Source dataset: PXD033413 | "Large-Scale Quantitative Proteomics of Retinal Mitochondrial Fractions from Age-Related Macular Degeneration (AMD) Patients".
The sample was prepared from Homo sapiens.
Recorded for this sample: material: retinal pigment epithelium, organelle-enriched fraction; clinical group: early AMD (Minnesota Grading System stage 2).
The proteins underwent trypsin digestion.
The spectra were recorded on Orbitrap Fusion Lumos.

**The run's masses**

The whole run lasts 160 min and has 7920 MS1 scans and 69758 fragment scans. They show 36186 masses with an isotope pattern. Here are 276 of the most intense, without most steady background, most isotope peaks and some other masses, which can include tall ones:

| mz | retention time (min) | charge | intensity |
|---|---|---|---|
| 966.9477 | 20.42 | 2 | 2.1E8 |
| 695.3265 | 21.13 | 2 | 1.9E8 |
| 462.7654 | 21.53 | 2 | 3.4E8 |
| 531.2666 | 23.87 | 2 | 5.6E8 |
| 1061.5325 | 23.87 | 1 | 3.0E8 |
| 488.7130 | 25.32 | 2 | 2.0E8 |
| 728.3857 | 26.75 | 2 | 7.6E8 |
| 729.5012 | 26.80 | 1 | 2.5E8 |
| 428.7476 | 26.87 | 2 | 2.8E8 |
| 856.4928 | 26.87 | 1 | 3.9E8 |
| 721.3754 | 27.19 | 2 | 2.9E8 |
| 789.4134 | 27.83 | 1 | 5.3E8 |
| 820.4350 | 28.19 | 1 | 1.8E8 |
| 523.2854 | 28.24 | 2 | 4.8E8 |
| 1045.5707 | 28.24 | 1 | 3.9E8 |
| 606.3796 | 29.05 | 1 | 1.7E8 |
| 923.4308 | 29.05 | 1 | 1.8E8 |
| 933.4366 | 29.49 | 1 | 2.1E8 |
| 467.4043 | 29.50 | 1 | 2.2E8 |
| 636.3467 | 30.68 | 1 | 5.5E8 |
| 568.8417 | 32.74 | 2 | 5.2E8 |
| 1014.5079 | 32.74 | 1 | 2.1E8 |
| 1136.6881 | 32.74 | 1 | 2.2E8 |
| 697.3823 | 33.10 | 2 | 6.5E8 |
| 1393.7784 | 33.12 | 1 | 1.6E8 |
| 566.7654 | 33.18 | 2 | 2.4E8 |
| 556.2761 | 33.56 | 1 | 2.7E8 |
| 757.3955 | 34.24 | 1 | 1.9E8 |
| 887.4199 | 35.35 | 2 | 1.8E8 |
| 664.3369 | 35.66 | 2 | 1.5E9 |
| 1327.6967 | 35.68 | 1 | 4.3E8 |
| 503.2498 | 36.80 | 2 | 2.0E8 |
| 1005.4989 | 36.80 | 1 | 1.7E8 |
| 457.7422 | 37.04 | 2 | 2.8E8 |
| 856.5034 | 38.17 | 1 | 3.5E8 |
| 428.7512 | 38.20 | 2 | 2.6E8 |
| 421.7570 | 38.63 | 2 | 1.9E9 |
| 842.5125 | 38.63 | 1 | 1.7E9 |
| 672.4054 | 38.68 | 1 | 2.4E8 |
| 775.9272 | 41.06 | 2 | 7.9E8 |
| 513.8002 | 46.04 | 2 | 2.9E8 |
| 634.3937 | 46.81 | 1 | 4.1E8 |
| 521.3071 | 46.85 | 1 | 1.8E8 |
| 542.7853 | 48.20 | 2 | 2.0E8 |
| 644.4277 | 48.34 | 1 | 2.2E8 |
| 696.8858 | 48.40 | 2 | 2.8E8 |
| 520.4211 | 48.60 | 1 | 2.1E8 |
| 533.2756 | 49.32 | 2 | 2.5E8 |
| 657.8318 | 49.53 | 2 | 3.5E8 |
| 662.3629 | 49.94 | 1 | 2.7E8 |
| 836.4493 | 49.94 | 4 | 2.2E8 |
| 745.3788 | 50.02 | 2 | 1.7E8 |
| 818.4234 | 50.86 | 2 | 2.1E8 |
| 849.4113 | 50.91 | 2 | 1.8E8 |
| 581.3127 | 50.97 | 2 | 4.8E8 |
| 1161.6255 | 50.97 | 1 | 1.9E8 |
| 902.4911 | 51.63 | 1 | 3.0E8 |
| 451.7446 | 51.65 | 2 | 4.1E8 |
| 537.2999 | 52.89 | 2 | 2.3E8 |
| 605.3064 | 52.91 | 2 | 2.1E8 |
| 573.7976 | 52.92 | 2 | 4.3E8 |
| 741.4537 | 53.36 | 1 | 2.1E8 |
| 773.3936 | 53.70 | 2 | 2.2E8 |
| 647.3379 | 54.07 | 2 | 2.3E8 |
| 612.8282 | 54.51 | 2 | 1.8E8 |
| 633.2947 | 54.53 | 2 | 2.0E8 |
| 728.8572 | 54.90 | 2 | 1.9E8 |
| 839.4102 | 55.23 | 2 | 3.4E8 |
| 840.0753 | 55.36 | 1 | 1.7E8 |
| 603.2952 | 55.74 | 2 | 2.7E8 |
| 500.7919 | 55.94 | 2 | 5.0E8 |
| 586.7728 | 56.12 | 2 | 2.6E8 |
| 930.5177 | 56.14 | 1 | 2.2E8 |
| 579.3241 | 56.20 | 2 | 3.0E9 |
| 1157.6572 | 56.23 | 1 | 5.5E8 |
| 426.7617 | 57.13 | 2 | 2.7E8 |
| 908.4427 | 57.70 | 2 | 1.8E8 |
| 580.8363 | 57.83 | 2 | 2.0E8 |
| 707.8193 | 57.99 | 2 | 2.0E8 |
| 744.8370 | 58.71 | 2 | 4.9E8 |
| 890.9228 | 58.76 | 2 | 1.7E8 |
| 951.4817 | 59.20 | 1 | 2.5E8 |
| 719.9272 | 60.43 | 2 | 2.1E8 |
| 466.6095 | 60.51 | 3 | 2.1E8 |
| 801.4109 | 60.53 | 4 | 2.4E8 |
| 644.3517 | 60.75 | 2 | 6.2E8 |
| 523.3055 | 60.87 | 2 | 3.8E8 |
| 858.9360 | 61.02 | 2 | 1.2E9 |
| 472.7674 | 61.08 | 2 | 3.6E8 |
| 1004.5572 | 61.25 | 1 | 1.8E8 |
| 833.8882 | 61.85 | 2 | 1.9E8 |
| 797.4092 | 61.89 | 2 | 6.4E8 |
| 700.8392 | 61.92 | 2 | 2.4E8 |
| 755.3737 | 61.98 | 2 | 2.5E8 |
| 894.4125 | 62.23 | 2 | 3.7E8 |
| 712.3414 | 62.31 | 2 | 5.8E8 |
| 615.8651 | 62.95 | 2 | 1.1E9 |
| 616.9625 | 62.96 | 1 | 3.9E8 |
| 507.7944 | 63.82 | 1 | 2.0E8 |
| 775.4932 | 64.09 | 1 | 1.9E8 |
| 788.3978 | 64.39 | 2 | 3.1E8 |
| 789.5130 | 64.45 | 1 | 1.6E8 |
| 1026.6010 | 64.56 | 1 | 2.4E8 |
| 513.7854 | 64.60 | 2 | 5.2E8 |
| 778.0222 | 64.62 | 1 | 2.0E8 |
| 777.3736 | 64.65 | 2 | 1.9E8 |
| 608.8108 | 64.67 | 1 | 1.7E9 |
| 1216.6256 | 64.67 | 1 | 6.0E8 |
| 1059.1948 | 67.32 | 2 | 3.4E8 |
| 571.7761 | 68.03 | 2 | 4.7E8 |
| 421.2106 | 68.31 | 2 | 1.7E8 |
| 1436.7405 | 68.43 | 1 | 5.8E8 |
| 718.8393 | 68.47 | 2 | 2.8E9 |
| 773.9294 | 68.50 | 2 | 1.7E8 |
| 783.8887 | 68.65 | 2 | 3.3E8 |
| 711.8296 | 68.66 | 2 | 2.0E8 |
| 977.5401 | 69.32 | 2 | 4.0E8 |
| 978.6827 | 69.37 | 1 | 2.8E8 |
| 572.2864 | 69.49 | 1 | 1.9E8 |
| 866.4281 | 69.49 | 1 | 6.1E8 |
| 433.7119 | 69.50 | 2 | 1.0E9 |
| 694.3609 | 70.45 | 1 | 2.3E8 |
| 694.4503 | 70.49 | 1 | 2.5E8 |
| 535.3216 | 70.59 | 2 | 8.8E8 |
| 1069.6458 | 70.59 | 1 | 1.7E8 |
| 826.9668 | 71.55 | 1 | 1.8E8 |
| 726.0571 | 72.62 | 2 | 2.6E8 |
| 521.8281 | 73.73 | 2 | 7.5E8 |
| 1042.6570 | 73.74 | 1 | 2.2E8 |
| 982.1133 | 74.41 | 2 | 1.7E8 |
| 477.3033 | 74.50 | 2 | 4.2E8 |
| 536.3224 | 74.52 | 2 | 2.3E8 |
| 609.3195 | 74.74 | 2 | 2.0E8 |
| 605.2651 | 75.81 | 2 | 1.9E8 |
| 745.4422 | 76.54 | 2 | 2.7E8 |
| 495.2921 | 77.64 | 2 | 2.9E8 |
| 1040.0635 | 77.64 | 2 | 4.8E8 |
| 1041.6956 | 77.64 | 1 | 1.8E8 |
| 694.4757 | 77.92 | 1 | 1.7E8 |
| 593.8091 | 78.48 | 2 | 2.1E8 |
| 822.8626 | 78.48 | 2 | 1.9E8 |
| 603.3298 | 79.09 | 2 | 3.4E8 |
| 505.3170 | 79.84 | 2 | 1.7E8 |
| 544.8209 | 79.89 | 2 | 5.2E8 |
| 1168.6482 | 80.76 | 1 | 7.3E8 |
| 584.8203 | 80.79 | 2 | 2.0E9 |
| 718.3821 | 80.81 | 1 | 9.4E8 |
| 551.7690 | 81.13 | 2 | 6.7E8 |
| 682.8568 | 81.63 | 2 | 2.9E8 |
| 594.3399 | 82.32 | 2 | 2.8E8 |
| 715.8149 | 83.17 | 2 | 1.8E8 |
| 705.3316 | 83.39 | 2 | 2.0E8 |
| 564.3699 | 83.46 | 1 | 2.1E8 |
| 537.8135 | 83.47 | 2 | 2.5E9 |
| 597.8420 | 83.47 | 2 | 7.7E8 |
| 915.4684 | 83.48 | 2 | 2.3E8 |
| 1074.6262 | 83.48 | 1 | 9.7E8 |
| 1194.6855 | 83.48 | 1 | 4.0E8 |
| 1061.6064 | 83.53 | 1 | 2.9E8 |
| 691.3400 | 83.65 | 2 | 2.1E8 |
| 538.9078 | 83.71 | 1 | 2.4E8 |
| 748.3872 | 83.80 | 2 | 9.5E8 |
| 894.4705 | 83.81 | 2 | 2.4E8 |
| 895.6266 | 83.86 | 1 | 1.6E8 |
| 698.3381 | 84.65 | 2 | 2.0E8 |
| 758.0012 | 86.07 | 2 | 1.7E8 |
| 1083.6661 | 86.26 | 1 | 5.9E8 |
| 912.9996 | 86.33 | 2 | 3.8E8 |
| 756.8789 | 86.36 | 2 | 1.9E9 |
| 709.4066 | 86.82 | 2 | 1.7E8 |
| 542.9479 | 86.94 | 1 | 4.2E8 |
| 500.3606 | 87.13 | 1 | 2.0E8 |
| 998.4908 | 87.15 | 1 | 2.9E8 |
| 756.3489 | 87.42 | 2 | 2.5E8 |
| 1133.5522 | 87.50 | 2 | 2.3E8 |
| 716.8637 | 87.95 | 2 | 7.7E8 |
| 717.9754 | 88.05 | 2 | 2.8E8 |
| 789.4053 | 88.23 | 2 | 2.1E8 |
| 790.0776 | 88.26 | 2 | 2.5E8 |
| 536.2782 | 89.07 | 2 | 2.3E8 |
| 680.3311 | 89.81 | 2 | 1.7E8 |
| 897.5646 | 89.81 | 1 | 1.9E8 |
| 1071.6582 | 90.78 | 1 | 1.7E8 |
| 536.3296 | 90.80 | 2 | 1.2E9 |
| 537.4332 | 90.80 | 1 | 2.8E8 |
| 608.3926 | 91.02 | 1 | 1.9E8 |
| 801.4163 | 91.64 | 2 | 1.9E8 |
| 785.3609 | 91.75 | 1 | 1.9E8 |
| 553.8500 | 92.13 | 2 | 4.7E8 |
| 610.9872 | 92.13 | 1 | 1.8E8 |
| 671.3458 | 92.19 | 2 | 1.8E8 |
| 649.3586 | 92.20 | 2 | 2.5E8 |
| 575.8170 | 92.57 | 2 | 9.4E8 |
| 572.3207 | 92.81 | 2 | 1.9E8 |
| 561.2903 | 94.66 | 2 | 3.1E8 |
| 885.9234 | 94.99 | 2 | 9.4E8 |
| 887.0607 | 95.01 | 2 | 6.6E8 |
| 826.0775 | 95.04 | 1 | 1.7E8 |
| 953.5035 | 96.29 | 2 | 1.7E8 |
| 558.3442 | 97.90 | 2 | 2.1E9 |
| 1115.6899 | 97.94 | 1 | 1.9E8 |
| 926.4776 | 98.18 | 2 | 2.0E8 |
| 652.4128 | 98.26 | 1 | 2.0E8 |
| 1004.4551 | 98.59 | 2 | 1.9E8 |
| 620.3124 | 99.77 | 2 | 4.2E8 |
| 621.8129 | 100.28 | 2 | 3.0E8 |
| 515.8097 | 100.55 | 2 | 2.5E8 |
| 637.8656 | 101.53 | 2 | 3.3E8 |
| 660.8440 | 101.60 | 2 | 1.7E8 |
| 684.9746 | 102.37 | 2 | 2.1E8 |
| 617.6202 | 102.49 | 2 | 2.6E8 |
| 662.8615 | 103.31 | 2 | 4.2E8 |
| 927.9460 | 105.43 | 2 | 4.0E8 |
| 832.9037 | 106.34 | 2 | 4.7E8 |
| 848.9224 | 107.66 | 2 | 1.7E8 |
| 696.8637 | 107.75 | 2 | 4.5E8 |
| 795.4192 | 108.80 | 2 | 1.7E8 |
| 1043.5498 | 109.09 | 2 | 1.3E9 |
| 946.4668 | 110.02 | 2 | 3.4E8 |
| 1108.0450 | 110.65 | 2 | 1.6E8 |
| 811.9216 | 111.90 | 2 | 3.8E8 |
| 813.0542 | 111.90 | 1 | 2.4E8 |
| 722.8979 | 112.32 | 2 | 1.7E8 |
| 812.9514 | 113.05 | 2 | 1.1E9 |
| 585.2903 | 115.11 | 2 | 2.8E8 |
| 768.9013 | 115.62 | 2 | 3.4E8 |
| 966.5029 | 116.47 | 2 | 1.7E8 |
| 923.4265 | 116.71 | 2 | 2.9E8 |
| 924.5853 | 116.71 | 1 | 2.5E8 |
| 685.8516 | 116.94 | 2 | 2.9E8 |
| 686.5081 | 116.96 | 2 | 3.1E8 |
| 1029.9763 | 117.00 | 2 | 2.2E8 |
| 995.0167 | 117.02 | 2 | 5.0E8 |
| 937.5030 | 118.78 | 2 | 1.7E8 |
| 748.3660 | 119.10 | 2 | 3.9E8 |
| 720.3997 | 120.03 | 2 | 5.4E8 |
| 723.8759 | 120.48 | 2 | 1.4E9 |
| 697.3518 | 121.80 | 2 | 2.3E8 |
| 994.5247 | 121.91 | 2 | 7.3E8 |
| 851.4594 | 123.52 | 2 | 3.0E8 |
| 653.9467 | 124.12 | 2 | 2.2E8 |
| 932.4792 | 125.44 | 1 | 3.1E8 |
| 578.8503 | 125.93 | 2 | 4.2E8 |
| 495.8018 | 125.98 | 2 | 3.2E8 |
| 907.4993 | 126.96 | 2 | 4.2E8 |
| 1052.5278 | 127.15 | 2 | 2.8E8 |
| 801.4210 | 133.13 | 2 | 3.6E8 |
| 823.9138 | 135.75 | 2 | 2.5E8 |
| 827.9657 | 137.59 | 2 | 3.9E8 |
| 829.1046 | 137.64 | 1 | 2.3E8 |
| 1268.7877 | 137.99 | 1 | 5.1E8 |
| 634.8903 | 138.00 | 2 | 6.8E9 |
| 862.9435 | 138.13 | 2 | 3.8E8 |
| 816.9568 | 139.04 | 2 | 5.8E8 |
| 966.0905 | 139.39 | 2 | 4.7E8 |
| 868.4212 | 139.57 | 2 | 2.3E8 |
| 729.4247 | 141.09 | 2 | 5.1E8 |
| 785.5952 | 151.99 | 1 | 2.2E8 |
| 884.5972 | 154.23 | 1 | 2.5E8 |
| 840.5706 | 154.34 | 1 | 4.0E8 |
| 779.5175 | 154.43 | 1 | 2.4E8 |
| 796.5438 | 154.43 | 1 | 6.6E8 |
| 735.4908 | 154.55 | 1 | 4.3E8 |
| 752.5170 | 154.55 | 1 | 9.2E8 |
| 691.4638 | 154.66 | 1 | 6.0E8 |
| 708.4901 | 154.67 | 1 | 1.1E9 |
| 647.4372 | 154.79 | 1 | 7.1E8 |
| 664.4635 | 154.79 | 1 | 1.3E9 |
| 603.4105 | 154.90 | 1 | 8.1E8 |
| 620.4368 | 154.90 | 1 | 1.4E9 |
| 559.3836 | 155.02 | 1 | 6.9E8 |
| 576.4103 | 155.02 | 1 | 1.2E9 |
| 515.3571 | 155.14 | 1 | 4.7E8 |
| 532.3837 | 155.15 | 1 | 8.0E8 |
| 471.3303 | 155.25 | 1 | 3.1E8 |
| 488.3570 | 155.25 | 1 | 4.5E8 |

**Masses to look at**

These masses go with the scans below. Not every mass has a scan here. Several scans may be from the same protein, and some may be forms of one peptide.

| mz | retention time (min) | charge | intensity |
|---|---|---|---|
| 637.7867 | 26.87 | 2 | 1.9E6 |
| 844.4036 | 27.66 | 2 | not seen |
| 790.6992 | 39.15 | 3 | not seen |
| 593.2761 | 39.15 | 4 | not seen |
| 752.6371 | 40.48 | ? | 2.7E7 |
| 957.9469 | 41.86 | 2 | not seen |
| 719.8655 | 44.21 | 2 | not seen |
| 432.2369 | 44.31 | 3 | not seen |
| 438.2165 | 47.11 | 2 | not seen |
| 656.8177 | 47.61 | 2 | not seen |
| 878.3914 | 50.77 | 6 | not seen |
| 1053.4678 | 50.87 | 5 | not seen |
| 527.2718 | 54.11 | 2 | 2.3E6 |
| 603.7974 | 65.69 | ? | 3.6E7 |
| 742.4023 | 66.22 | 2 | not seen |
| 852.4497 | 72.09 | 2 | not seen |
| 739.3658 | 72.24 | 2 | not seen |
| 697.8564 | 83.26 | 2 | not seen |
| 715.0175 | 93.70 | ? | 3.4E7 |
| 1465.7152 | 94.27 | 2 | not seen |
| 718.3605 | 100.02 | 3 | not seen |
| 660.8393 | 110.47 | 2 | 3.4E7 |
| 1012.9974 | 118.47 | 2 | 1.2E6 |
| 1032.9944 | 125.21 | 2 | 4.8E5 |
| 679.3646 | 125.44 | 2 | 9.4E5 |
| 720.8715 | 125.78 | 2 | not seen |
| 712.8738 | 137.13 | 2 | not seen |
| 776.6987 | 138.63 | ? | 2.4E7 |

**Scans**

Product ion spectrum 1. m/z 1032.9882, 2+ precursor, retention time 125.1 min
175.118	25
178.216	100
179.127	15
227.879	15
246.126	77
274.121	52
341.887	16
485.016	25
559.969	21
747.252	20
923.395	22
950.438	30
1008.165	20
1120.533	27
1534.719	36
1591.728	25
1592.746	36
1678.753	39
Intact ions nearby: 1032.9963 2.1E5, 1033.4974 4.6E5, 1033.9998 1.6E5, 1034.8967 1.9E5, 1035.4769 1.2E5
Interpreted peaks: y1 175.12 | y7 950.44 | y9 1120.53 | y13 1534.72 | y14 1591.73 | y15 1678.75 | b2 274.12 | a2 246.13
Hits:
* C(+57.02)LLSGPTSEGLMTWELDR [90%]
Source protein: GPI-anchor transamidase component PIGS (PIGS, Q96S52)

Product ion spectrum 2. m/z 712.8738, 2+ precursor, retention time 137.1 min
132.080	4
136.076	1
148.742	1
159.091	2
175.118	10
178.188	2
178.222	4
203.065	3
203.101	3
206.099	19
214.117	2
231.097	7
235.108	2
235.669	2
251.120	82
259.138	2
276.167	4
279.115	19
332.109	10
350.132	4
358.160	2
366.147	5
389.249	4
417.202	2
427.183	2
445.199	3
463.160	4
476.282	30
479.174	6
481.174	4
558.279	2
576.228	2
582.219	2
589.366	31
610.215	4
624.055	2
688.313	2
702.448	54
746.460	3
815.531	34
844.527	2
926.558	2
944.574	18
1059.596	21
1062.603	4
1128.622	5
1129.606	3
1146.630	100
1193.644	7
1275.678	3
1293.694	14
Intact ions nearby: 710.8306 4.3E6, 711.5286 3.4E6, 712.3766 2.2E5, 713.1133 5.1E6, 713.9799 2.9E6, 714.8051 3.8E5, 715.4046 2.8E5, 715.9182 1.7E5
Interpreted peaks: y1 175.12 | y2 276.17 | y3 389.25 | y4 476.28 | y5 589.37 | y6 702.45 | y7 815.53 | y8 944.57 | y9 1059.60 | y10 1146.63 | y11 1293.69 | b2 279.12 | b3 366.15 | b4 481.17 | b5 610.22 | y2-NH3 259.14 | y8-H2O 926.56 | y10-H2O 1128.62 | y10-NH3 1129.61 | y11-H2O 1275.68 | b4-H2O 463.16 | a2 251.12 | a5 582.22 | int SD 203.07 | int FS 235.11 | int SDE 332.11 | int FSD 350.13 | int DEI 358.16 | int FSDE 479.17
Hits:
* MFSDEILLSLTR [99%]
Source protein: Protein O-glucosyltransferase 3 (POGLUT3, Q7Z4H8)

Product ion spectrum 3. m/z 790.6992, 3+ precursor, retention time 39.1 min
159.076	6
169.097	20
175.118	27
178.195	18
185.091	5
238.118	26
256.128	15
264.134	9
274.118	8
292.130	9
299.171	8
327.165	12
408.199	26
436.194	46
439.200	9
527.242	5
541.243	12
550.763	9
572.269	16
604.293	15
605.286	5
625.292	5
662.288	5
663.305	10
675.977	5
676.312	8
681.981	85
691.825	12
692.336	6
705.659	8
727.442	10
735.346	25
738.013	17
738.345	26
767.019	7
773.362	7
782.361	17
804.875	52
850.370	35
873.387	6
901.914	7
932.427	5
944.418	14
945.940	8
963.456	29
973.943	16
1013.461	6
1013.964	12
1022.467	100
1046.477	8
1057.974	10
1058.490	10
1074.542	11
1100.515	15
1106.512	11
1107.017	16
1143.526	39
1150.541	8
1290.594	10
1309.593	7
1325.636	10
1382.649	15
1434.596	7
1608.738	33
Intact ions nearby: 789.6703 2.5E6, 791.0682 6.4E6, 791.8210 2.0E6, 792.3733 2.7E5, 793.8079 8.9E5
Interpreted peaks: y1 175.12 | y6 735.35 | y7 850.37 | y8 963.46 | y9 1100.52 | y9++ 550.76 | y12 1325.64 | y13 1382.65 | y13++ 691.83 | y15 1608.74 | y15++ 804.88 | y17++ 901.91 | y19++ 973.94 | y20++ 1022.47 | y21+++ 705.66 | y22++ 1106.51 | y22+++ 738.01 | y23+++ 767.02 | b2 159.08 | b3 256.13 | b4 327.17 | b8 625.29 | y20-H2O++ 1013.46 | b3-H2O 238.12 | a4 299.17 | int PA 169.10 | int SP 185.09 | int PGSGH 436.19 | y22+++ isotope 738.35 | y20-H2O++ isotope 1013.96 | y22++ isotope 1107.02
Hits:
* ASPAPGSGHPEGPGAHLDMNSLDR [99%]
Source protein: Mitochondrial import receptor subunit TOM70 (TOMM70, O94826)
Probably co-isolated: QYFPNDEDQVGAAK (2+), giving b2 292.13 | b3 439.20 | y9 932.43 | y10 1046.48 | y11 1143.53 | y12 1290.59

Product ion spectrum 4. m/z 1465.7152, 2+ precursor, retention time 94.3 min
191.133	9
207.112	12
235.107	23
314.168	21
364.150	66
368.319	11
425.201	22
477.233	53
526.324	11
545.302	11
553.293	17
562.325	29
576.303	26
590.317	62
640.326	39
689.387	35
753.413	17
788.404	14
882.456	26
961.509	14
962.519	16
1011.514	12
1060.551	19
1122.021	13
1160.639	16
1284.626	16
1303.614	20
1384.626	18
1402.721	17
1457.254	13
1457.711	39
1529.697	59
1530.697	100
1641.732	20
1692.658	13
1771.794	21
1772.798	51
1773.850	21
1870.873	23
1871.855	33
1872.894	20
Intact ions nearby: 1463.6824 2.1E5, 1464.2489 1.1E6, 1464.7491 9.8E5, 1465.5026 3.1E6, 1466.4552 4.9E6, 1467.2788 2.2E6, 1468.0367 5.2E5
Interpreted peaks: y3 425.20 | y4 553.29 | y5 640.33 | y6 753.41 | y7 882.46 | y8 1011.51 | y10 1303.61 | y12 1529.70 | y14 1771.79 | y15 1870.87 | b2 235.11 | b3 364.15 | b4 477.23 | b5 590.32 | b6 689.39 | b9 961.51 | b10 1060.55 | b16-NH3 1773.85 | a2 207.11 | a5 562.33 | int AEL 314.17 | b9 isotope 962.52 | y12 isotope 1530.70
Hits:
* YAELLVSQGVVNQPEYEEEISKYDK [99%]
Source protein: 2-oxoglutarate dehydrogenase complex component E1 (OGDH, Q02218)

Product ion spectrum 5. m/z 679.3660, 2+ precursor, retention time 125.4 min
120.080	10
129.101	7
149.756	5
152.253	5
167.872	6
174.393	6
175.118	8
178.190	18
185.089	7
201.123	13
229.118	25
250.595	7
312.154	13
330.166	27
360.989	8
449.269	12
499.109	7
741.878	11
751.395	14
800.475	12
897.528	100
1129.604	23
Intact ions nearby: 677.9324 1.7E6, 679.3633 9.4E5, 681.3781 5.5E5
Interpreted peaks: y1 175.12 | y7 800.48 | y8 897.53 | y8++ 449.27 | y10 1129.60 | b2 229.12 | b3 330.17 | b3-H2O 312.15 | a2 201.12
Hits:
* VETMPGLGWVLR [90%]
Source protein: Protein O-linked-mannose beta-1,2-N-acetylglucosaminyltransferase 1 (POMGNT1, Q8WZA1)

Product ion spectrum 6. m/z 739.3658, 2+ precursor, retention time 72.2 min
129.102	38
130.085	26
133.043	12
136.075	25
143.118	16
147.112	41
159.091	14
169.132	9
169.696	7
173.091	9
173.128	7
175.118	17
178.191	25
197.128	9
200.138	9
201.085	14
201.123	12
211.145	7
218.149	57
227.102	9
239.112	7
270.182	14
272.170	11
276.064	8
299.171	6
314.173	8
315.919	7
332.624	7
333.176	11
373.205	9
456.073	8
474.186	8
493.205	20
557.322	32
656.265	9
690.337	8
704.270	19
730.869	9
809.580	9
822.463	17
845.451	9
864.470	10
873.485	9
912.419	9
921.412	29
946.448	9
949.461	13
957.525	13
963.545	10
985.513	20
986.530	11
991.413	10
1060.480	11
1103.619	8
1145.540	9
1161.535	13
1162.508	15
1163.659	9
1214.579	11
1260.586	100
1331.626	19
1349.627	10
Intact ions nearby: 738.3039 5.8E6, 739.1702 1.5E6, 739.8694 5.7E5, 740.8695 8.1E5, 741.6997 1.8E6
Interpreted peaks: y1 147.11 | y2 218.15 | y3 333.18 | y4 493.21 | y5 656.27 | y8 921.41 | b3 270.18 | b5 557.32 | b8 822.46 | b9 985.51 | b10 1145.54 | b11 1260.59 | b12 1331.63 | y1-NH3 130.09 | y2-H2O 200.14 | y2-NH3 201.12 | y9-NH3 1060.48 | a2 129.10 | a9 957.53 | int C(+57.02)D 276.06 | int PPAYC(+57.02)D 704.27 | immonium C(cam) 133.04 | immonium Y 136.08
Hits:
* VGLMRPPAYC(+57.02)DAK [99%]
Source protein: Annexin A6 (ANXA6, P08133)

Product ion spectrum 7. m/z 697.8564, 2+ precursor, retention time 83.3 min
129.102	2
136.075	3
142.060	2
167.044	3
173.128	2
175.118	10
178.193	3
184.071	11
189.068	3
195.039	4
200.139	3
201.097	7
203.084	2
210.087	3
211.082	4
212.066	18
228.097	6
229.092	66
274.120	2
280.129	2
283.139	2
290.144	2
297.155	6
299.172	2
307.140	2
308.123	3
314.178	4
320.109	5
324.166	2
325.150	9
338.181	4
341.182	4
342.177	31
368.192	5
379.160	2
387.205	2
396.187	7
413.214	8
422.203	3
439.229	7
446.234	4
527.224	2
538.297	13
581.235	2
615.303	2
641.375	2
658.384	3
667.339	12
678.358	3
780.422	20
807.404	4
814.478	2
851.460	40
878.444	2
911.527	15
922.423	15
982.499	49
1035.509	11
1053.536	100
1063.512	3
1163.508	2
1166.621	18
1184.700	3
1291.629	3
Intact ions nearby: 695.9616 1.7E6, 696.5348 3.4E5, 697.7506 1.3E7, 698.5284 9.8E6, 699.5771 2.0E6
Interpreted peaks: y1 175.12 | y2 338.18 | y3 439.23 | y4 538.30 | y5 667.34 | y6 780.42 | y7 851.46 | y8 982.50 | y9 1053.54 | y10 1166.62 | b2 229.09 | b3 342.18 | b4 413.21 | y3-NH3 422.20 | b2-H2O 211.08 | b2-NH3 212.07 | b3-H2O 324.17 | b3-NH3 325.15 | b4-NH3 396.19 | b5-NH3 527.22 | a2 201.10 | a3 314.18 | int AM 203.08 | int AMA 274.12 | int NIA 299.17 | int IAMA 387.21 | immonium Y 136.08
Hits:
* NNIAMALEVTYR [99%]
Source protein: ATP synthase peripheral stalk subunit b, mitochondrial (ATP5PB, P24539)

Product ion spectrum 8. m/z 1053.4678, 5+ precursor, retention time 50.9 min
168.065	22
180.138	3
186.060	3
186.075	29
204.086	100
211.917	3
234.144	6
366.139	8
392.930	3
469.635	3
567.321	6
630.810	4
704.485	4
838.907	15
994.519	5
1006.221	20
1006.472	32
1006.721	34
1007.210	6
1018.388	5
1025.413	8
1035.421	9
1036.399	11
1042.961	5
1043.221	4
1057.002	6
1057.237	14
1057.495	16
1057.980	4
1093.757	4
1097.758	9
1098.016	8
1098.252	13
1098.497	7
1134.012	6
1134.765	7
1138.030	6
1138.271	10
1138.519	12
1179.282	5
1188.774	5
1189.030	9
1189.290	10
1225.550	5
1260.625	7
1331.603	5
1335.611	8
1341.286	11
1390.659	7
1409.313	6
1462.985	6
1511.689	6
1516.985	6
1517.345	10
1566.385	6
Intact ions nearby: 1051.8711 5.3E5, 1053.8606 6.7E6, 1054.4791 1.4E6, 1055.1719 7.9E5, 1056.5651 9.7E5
Interpreted peaks: no assignments
Hits: unidentified

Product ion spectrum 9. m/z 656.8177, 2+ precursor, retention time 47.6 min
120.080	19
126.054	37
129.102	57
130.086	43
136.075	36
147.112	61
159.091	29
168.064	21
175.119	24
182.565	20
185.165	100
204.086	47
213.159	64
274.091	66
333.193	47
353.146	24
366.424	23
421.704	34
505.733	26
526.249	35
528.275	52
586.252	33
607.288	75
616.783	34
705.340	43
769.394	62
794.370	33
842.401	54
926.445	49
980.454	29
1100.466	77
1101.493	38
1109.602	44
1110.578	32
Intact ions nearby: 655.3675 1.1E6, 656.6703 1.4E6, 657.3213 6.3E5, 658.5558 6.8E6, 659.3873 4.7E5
Interpreted peaks: y1 147.11 | y2 333.19 | y5 705.34 | y6 842.40 | y6++ 421.70 | y8 1100.47 | y9++ 607.29 | b2 213.16 | b7 794.37 | b8 980.45 | y1-H2O 129.10 | y1-NH3 130.09 | a2 185.17 | immonium W 159.09
Hits:
* VLEEHGEWWK [99%]
Source protein: Tyrosine-protein kinase Lyn (LYN, P07948)

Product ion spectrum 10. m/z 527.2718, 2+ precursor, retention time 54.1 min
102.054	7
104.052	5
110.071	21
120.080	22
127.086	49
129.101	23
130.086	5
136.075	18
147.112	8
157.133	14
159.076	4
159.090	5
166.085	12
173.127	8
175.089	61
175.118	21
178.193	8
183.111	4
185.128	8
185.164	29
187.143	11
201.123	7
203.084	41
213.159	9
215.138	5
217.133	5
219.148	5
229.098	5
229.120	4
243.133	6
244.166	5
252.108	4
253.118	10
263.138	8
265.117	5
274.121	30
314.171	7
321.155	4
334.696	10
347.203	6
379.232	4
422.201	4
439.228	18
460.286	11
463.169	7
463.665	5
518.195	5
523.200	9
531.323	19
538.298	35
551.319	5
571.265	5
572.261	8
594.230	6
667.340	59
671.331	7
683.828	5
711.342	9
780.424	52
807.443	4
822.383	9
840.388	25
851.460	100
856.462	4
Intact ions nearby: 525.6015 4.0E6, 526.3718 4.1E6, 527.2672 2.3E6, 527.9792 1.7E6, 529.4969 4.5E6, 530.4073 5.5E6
Against scan 7, the neutral mass is about 341.17 Da lighter. The peaks in common include that scan's y1, y3, y4, y5, y6 and y7.
Interpreted peaks: y1 175.12 | y3 439.23 | y4 538.30 | y5 667.34 | y6 780.42 | y7 851.46 | b2 203.08 | b3 274.12 | y2-NH3 321.16 | y3-NH3 422.20 | a2 175.09 | int AL-CO 157.13 | int VT-CO 173.13 | int VT-H2O 183.11 | int AL 185.13 | int VT 201.12 | int LE-CO 215.14 | int EV 229.12 | int LE 243.13 | int TY 265.12 | int ALE 314.17 | immonium E 102.05 | immonium M 104.05 | immonium Y 136.08
Hits:
* AMALEVTYR [99%]
Source protein: ATP synthase peripheral stalk subunit b, mitochondrial (ATP5PB, P24539)

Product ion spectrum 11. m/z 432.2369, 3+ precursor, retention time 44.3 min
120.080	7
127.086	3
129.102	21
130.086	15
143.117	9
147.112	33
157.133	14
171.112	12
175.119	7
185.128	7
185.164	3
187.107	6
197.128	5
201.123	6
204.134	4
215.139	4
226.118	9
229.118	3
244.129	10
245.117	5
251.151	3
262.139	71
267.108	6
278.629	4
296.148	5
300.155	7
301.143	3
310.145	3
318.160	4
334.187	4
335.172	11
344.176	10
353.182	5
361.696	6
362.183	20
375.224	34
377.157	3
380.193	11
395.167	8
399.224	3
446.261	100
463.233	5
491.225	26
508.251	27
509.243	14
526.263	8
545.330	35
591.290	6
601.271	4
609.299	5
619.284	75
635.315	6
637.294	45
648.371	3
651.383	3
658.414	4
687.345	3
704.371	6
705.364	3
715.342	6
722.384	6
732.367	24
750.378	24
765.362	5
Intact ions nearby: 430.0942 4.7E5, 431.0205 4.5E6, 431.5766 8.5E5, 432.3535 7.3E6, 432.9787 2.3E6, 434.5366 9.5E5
Interpreted peaks: y1 147.11 | y2 262.14 | y3 375.22 | y4 446.26 | y5 545.33 | y6 658.41 | b3 380.19 | b5 637.29 | b6 750.38 | y1-H2O 129.10 | y1-NH3 130.09 | y2-H2O 244.13 | b3-H2O 362.18 | b4-H2O 491.23 | b5-H2O 619.28 | b5-H2O++ 310.15 | b6-H2O 732.37 | a2 215.14 | a5 609.30 | a6 722.38 | int VA-CO 143.12 | int AL-CO 157.13 | int VA 171.11 | int AL 185.13 | int LD-CO 201.12 | int LD 229.12 | int LH 251.15 | int HE 267.11 | int ALD 300.16 | int HEQ-H2O 377.16 | int HEQ 395.17 | int VALD 399.22 | int LHEQ 508.25
Hits:
* ELHEQLVALDK [99%]
Source protein: Carnitine O-palmitoyltransferase 2, mitochondrial (CPT2, P23786)

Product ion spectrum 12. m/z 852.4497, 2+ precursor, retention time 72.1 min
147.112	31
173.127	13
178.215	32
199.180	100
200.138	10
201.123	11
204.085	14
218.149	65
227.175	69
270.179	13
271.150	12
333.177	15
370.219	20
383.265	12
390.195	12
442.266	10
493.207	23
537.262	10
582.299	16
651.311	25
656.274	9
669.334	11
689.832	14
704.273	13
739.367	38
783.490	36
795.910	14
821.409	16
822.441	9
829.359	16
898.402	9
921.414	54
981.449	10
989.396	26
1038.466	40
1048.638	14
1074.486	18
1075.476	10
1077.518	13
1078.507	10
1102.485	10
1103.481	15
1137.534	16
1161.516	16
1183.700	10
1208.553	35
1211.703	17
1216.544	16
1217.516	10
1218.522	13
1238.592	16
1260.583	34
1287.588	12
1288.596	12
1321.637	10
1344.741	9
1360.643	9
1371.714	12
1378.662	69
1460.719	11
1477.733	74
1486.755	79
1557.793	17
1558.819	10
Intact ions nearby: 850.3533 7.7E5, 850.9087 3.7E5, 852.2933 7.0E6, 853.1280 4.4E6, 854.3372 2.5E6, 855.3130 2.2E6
Against scan 6, this peptide measures about 226.17 Da heavier. Shared peaks include scan 6's y1, y2, y3, y4, y5 and y8. Shifted by that mass: scan 6's b5 to 783.49 (b7 here), b8 to 1048.64 (b10 here), b9 to 1211.70 (b11 here), b10 to 1371.71 (b12 here), b11 to 1486.76 (b13 here).
Interpreted peaks: y1 147.11 | y2 218.15 | y3 333.18 | y4 493.21 | y5 656.27 | y8 921.41 | y9 1077.52 | y10 1208.55 | y11 1321.64 | y12 1378.66 | y12++ 689.83 | y13 1477.73 | y13++ 739.37 | y14++ 795.91 | b2 227.18 | b4 383.27 | b7 783.49 | b10 1048.64 | b11 1211.70 | b12 1371.71 | b13 1486.76 | b14 1557.79 | y2-H2O 200.14 | y2-NH3 201.12 | y12-H2O 1360.64 | a2 199.18 | a11 1183.70 | int IVG 270.18 | int PPAYC(+57.02)D 704.27
Hits:
* LIVGLMRPPAYC(+57.02)DAK [99%]
Source protein: Annexin A6 (ANXA6, P08133)

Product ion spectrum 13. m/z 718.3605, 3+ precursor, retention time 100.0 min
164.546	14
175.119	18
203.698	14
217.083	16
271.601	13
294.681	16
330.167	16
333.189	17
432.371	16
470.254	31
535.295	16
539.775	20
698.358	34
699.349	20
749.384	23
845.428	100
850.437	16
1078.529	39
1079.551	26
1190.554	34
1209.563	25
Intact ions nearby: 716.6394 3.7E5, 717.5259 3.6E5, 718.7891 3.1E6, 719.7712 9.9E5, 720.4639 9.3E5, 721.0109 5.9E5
Interpreted peaks: y2 333.19 | y3 470.25 | y5 698.36 | y6 845.43 | y9 1190.55 | b4 535.30 | b6 749.38 | b7 850.44 | b9 1078.53 | b9++ 539.78 | b10 1209.56 | int DT 217.08 | int DTL 330.17
Hits:
* KKYDVDTLDMVFLDHWK [99%]
Source protein: Catechol O-methyltransferase (COMT, P21964)

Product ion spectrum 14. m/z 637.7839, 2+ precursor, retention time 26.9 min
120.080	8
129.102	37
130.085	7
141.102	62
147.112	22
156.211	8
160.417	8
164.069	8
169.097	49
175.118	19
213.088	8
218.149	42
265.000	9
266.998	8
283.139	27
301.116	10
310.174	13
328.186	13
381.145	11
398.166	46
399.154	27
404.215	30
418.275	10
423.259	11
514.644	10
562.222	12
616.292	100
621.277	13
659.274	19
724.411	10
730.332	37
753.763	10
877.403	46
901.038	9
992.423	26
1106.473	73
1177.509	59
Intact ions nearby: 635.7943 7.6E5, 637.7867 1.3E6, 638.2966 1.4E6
Interpreted peaks: y1 147.11 | y2 218.15 | y4 404.22 | y6 616.29 | y7 730.33 | y8 877.40 | y9 992.42 | y10 1106.47 | y11 1177.51 | b2 169.10 | b3 283.14 | b4 398.17 | b6 659.27 | y1-H2O 129.10 | y1-NH3 130.09 | a2 141.10 | int PD 213.09 | immonium F 120.08
Hits:
* PANDFNPDADAK [99%]
Source protein: Annexin A6 (ANXA6, P08133)

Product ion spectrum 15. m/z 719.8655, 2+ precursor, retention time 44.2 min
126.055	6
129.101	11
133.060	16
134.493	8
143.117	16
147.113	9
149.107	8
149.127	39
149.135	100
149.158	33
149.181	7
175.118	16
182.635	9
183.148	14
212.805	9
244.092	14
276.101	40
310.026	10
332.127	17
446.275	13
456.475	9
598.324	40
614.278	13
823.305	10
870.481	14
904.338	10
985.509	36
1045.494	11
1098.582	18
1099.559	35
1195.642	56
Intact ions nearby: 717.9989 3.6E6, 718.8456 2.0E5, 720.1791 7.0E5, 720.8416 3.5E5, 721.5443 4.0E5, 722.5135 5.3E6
Interpreted peaks: y1 175.12 | y4 446.28 | y8 870.48 | y9 985.51 | y10 1098.58 | y11 1195.64 | y11++ 598.32 | b2 244.09
Hits:
* DQPLDSSHIASIR [99%]
Source protein: 5-oxoprolinase (OPLAH, O14841)

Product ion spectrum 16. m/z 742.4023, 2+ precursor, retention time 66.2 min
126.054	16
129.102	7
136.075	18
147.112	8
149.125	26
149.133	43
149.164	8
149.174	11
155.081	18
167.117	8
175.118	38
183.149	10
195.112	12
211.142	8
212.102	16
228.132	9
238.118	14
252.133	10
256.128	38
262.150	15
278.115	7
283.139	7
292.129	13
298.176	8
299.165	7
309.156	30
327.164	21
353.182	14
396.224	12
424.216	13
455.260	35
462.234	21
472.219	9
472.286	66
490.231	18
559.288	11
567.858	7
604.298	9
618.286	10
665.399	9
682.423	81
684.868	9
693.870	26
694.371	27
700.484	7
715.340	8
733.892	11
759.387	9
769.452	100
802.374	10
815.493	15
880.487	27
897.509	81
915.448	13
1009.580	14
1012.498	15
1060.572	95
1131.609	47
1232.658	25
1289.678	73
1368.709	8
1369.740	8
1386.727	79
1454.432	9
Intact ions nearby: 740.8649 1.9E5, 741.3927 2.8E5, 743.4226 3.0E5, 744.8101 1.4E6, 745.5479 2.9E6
Interpreted peaks: y1 175.12 | y2 262.15 | y4 472.29 | y6 682.42 | y7 769.45 | y8 897.51 | y9 1060.57 | y10 1131.61 | y11 1232.66 | y12 1289.68 | y13 1386.73 | y13++ 693.87 | b2 195.11 | b3 252.13 | b4 353.18 | b5 424.22 | b7 715.34 | b8 802.37 | b10 1012.50 | y4-NH3 455.26 | y6-NH3 665.40 | y8-NH3 880.49 | y13-H2O 1368.71 | y13-H2O++ 684.87 | a2 167.12 | a5 396.22 | int PG 155.08 | int PL-CO 183.15 | int PL 211.14 | int PGT-H2O 238.12 | int PGT 256.13 | int YQ 292.13 | int SPL 298.18 | int PGTA 327.16 | int PGTAY 490.23 | int PGTAYQ 618.29 | immonium Y 136.08 | y13++ isotope 694.37
Hits:
* PPGTAYQSPLPLSR [90%]
Source protein: 2-oxoglutarate dehydrogenase complex component E1 (OGDH, Q02218)

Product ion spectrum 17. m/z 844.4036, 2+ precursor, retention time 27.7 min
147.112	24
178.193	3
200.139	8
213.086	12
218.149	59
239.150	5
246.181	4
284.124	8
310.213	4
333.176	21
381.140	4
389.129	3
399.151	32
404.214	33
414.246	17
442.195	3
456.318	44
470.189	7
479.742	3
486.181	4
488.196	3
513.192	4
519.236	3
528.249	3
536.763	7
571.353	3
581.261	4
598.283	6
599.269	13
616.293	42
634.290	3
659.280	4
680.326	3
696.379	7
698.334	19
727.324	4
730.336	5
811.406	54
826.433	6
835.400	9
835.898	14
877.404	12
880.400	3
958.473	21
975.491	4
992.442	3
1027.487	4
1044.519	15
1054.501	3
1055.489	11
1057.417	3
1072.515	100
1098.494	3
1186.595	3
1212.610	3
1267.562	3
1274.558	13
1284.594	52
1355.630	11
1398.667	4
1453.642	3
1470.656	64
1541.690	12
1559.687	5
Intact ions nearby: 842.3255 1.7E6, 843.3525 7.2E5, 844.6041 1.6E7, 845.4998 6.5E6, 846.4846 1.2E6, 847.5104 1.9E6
Relative to scan 14, this peptide measures about 413.24 Da heavier. Recurring here: scan 14's y1, y2, y4, y6, y7 and y8. Shifted by that mass: scan 14's b3 to 696.38 (b7 here), b4 to 811.41 (b8 here), b6 to 1072.52 (b10 here).
Interpreted peaks: y1 147.11 | y2 218.15 | y3 333.18 | y4 404.21 | y5 519.24 | y6 616.29 | y7 730.34 | y8 877.40 | y12 1274.56 | b4 414.25 | b7 696.38 | b8 811.41 | b9 958.47 | b9++ 479.74 | b10 1072.52 | b10++ 536.76 | b12 1284.59 | b13 1355.63 | b14 1470.66 | b15 1541.69 | y2-H2O 200.14 | y6-H2O 598.28 | y6-NH3 599.27 | b10-H2O 1054.50 | b10-NH3 1055.49 | b10-NH3++ 528.25 | b12-NH3 1267.56 | b12-NH3++ 634.29 | b14-NH3 1453.64 | b14-NH3++ 727.32 | a10 1044.52 | prec-H2O++ 835.40 | prec-NH3++ 835.90 | int PD 213.09 | int PDA 284.12 | int PDAD 399.15 | int PDADA 470.19 | int PANDFN 659.28
Hits:
* GTVRPANDFNPDADAK [99%]
Source protein: Annexin A6 (ANXA6, P08133)

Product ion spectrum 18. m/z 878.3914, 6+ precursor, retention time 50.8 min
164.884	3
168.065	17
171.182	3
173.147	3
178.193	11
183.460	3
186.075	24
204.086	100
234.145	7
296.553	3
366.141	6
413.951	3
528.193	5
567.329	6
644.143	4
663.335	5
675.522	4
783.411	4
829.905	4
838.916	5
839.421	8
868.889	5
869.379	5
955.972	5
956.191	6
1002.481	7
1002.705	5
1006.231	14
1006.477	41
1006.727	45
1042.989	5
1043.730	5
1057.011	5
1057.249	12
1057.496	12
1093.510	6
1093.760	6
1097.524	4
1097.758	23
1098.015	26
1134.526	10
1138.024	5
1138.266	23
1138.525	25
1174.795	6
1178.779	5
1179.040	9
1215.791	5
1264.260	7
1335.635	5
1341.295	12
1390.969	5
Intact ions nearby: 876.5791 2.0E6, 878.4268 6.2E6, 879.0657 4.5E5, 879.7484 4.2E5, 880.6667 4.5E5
Interpreted peaks: no assignments
Hits: no confident match

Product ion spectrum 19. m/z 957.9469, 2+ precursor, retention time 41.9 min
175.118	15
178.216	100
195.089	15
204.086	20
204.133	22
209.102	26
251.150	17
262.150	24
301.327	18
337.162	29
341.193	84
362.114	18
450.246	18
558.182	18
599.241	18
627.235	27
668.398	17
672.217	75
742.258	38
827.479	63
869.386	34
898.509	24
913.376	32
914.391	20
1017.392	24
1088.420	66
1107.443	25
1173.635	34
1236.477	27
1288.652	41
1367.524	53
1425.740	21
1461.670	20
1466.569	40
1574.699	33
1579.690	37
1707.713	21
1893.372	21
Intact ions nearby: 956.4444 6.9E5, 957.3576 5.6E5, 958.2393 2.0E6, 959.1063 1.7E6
Interpreted peaks: y2 204.13 | y3 341.19 | y7 827.48 | y8 898.51 | y10 1173.64 | y11 1288.65 | y12 1425.74 | b3 362.11 | b5 627.24 | b6 742.26 | b8 1017.39 | b9 1088.42 | b13 1574.70 | int HG 195.09 | int LH 251.15
Hits:
* SNC(+57.02)QHDFQAPYLLHGK [99%]
Source protein: MICOS complex subunit MIC10 (MICOS10, Q5TGZ0)

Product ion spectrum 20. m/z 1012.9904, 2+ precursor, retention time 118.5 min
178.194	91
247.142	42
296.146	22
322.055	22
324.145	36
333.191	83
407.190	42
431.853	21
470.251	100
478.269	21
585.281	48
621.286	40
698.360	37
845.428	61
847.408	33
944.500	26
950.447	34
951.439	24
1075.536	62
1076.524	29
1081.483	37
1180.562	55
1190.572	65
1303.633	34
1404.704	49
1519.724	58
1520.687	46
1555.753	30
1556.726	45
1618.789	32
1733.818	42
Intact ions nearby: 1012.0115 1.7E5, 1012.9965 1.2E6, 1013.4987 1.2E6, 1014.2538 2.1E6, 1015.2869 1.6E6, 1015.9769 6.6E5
Compared with scan 13, this peptide measures about 128.09 Da lighter. The peaks in common include that scan's y2, y3, y5, y6 and y9. Shifted by that mass: scan 13's b6 to 621.29 (b5 here), b9 to 950.45 (b8 here), b10 to 1081.48 (b9 here).
Interpreted peaks: y2 333.19 | y3 470.25 | y4 585.28 | y5 698.36 | y6 845.43 | y7 944.50 | y8 1075.54 | y9 1190.57 | y10 1303.63 | y11 1404.70 | y12 1519.72 | y13 1618.79 | y14 1733.82 | b3 407.19 | b5 621.29 | b8 950.45 | b9 1081.48 | b10 1180.56 | b13 1555.75 | int VF 247.14 | int HW 324.15
Hits:
* KYDVDTLDMVFLDHWK [99%]
Source protein: Catechol O-methyltransferase (COMT, P21964)

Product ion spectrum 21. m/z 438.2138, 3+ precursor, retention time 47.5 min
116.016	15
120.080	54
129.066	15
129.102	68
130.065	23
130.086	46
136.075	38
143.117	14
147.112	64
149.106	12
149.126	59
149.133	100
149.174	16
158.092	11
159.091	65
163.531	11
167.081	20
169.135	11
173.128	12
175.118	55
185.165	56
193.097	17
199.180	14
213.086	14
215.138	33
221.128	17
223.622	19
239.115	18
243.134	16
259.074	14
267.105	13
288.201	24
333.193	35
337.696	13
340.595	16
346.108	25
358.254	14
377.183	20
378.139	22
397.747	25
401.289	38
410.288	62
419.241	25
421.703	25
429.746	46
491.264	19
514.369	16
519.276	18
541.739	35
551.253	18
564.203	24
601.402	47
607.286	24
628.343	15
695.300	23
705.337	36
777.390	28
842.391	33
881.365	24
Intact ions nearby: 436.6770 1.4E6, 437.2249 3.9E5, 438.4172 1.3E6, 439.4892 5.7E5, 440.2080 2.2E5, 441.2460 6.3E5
The same neutral mass as scan 9, in a different charge state and at about the same time. The peaks in common include scan 9's y1, y2, y5, y6, y6++ and y9++.
Interpreted peaks: y1 147.11 | y2 333.19 | y3 519.28 | y5 705.34 | y6 842.39 | y6++ 421.70 | y9++ 607.29 | y1-H2O 129.10 | y1-NH3 130.09 | y8-H2O++ 541.74 | a2 185.17 | immonium W 159.09
Hits:
* VLEEHGEWWK [99%]
Source protein: Tyrosine-protein kinase Lyn (LYN, P07948)

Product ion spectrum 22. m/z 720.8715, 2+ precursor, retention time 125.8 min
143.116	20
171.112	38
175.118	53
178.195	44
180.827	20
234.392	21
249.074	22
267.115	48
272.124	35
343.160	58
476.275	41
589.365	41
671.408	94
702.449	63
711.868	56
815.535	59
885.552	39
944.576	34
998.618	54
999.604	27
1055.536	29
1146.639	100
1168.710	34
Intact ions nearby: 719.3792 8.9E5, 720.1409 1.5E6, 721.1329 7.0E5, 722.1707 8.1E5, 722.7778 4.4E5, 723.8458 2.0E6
Relative to scan 2, the neutral mass is about 16.00 Da heavier. The peaks in common include that scan's y1, y4, y5, y6, y7, y8 and y10.
Interpreted peaks: y1 175.12 | y4 476.28 | y5 589.37 | y6 702.45 | y7 815.54 | y8 944.58 | y10 1146.64 | a2 267.12 | prec-H2O++ 711.87
Hits:
* M(+15.99)FSDEILLSLTR [99%]
Source protein: Protein O-glucosyltransferase 3 (POGLUT3, Q7Z4H8)

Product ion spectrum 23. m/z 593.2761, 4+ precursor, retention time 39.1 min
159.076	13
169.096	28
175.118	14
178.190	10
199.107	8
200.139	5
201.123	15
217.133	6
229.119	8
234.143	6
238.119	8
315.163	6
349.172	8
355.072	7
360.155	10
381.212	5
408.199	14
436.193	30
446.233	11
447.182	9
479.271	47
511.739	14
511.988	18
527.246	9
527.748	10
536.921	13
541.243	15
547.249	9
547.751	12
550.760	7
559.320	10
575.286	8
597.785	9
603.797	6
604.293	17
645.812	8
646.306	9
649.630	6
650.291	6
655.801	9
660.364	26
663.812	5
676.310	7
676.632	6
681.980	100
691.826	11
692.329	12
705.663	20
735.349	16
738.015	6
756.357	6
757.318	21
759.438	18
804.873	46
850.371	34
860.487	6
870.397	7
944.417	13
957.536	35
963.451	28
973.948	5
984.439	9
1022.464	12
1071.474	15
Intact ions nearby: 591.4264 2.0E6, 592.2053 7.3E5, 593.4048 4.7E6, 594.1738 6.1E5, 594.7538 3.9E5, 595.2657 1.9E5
The same neutral mass as scan 3, at another charge and at about the same time. Shared peaks include scan 3's y8, y9++, y13++, y15++, y19++, y20++, y21+++ and y22+++.
Interpreted peaks: y1 175.12 | y5 604.29 | y6 735.35 | y7 850.37 | y8 963.45 | y9++ 550.76 | y13++ 691.83 | y14++ 756.36 | y15++ 804.87 | y15+++ 536.92 | y19++ 973.95 | y19+++ 649.63 | y20++ 1022.46 | y20+++ 681.98 | y21+++ 705.66 | y22+++ 738.02 | b2 159.08 | b21++ 984.44 | b3-H2O 238.12 | int NSL 315.16 | int LDM 360.16 | int PGSGH 436.19 | y13++ isotope 692.33
Hits:
* ASPAPGSGHPEGPGAHLDMNSLDR [99%]
Source protein: Mitochondrial import receptor subunit TOM70 (TOMM70, O94826)
Probably co-isolated: VEPTVTISPSR (2+), giving b2 229.12 | y4 446.23 | y5 559.32 | y6 660.36 | y7 759.44 | y8 860.49 | y9 957.54

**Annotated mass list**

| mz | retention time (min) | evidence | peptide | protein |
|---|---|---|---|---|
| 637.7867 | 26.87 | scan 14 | PANDFNPDADAK | ANXA6 |
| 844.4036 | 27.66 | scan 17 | GTVRPANDFNPDADAK | ANXA6 |
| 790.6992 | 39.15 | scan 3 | ASPAPGSGHPEGPGAHLDMNSLDR | TOMM70 |
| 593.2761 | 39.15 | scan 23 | ASPAPGSGHPEGPGAHLDMNSLDR | TOMM70 |
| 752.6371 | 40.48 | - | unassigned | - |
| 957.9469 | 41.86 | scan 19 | SNC(+57.02)QHDFQAPYLLHGK | MICOS10 |
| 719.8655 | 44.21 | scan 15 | DQPLDSSHIASIR | OPLAH |
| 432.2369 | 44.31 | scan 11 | ELHEQLVALDK | CPT2 |
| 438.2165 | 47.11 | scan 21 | VLEEHGEWWK | LYN |
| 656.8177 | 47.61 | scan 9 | VLEEHGEWWK | LYN |
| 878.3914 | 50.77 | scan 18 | unassigned | - |
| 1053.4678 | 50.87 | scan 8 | unassigned | - |
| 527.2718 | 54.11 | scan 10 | AMALEVTYR | ATP5PB |
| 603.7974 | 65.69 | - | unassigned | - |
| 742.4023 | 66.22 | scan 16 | PPGTAYQSPLPLSR | OGDH |
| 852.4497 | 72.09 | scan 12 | LIVGLMRPPAYC(+57.02)DAK | ANXA6 |
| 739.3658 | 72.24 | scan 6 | VGLMRPPAYC(+57.02)DAK | ANXA6 |
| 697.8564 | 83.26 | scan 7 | NNIAMALEVTYR | ATP5PB |
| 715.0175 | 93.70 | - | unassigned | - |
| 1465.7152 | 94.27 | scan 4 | YAELLVSQGVVNQPEYEEEISKYDK | OGDH |
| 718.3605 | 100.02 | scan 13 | KKYDVDTLDMVFLDHWK | COMT |
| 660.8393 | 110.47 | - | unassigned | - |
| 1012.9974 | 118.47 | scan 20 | KYDVDTLDMVFLDHWK | COMT |
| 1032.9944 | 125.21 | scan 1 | C(+57.02)LLSGPTSEGLMTWELDR | PIGS |
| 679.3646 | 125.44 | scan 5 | VETMPGLGWVLR | POMGNT1 |
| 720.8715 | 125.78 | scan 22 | M(+15.99)FSDEILLSLTR | POGLUT3 |
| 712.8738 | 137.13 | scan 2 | MFSDEILLSLTR | POGLUT3 |
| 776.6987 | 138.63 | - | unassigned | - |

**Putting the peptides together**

- Scans 4 and 16: 2 peptides of 2-oxoglutarate dehydrogenase complex component E1 (OGDH, Q02218). These scans cover residues 88-101 and 540-564 of its 1023 residues.
- Scans 6, 12, 14 and 17: 4 peptides of Annexin A6 (ANXA6, P08133). These scans cover residues 85-99 and 355-370 of its 673 residues.
- Scans 7 and 10: 2 peptides of ATP synthase peripheral stalk subunit b, mitochondrial (ATP5PB, P24539). These scans cover residues 172-183 of its 256 residues.
- Scans 13 and 20: 2 peptides of Catechol O-methyltransferase (COMT, P21964). These scans cover residues 178-194 of its 271 residues.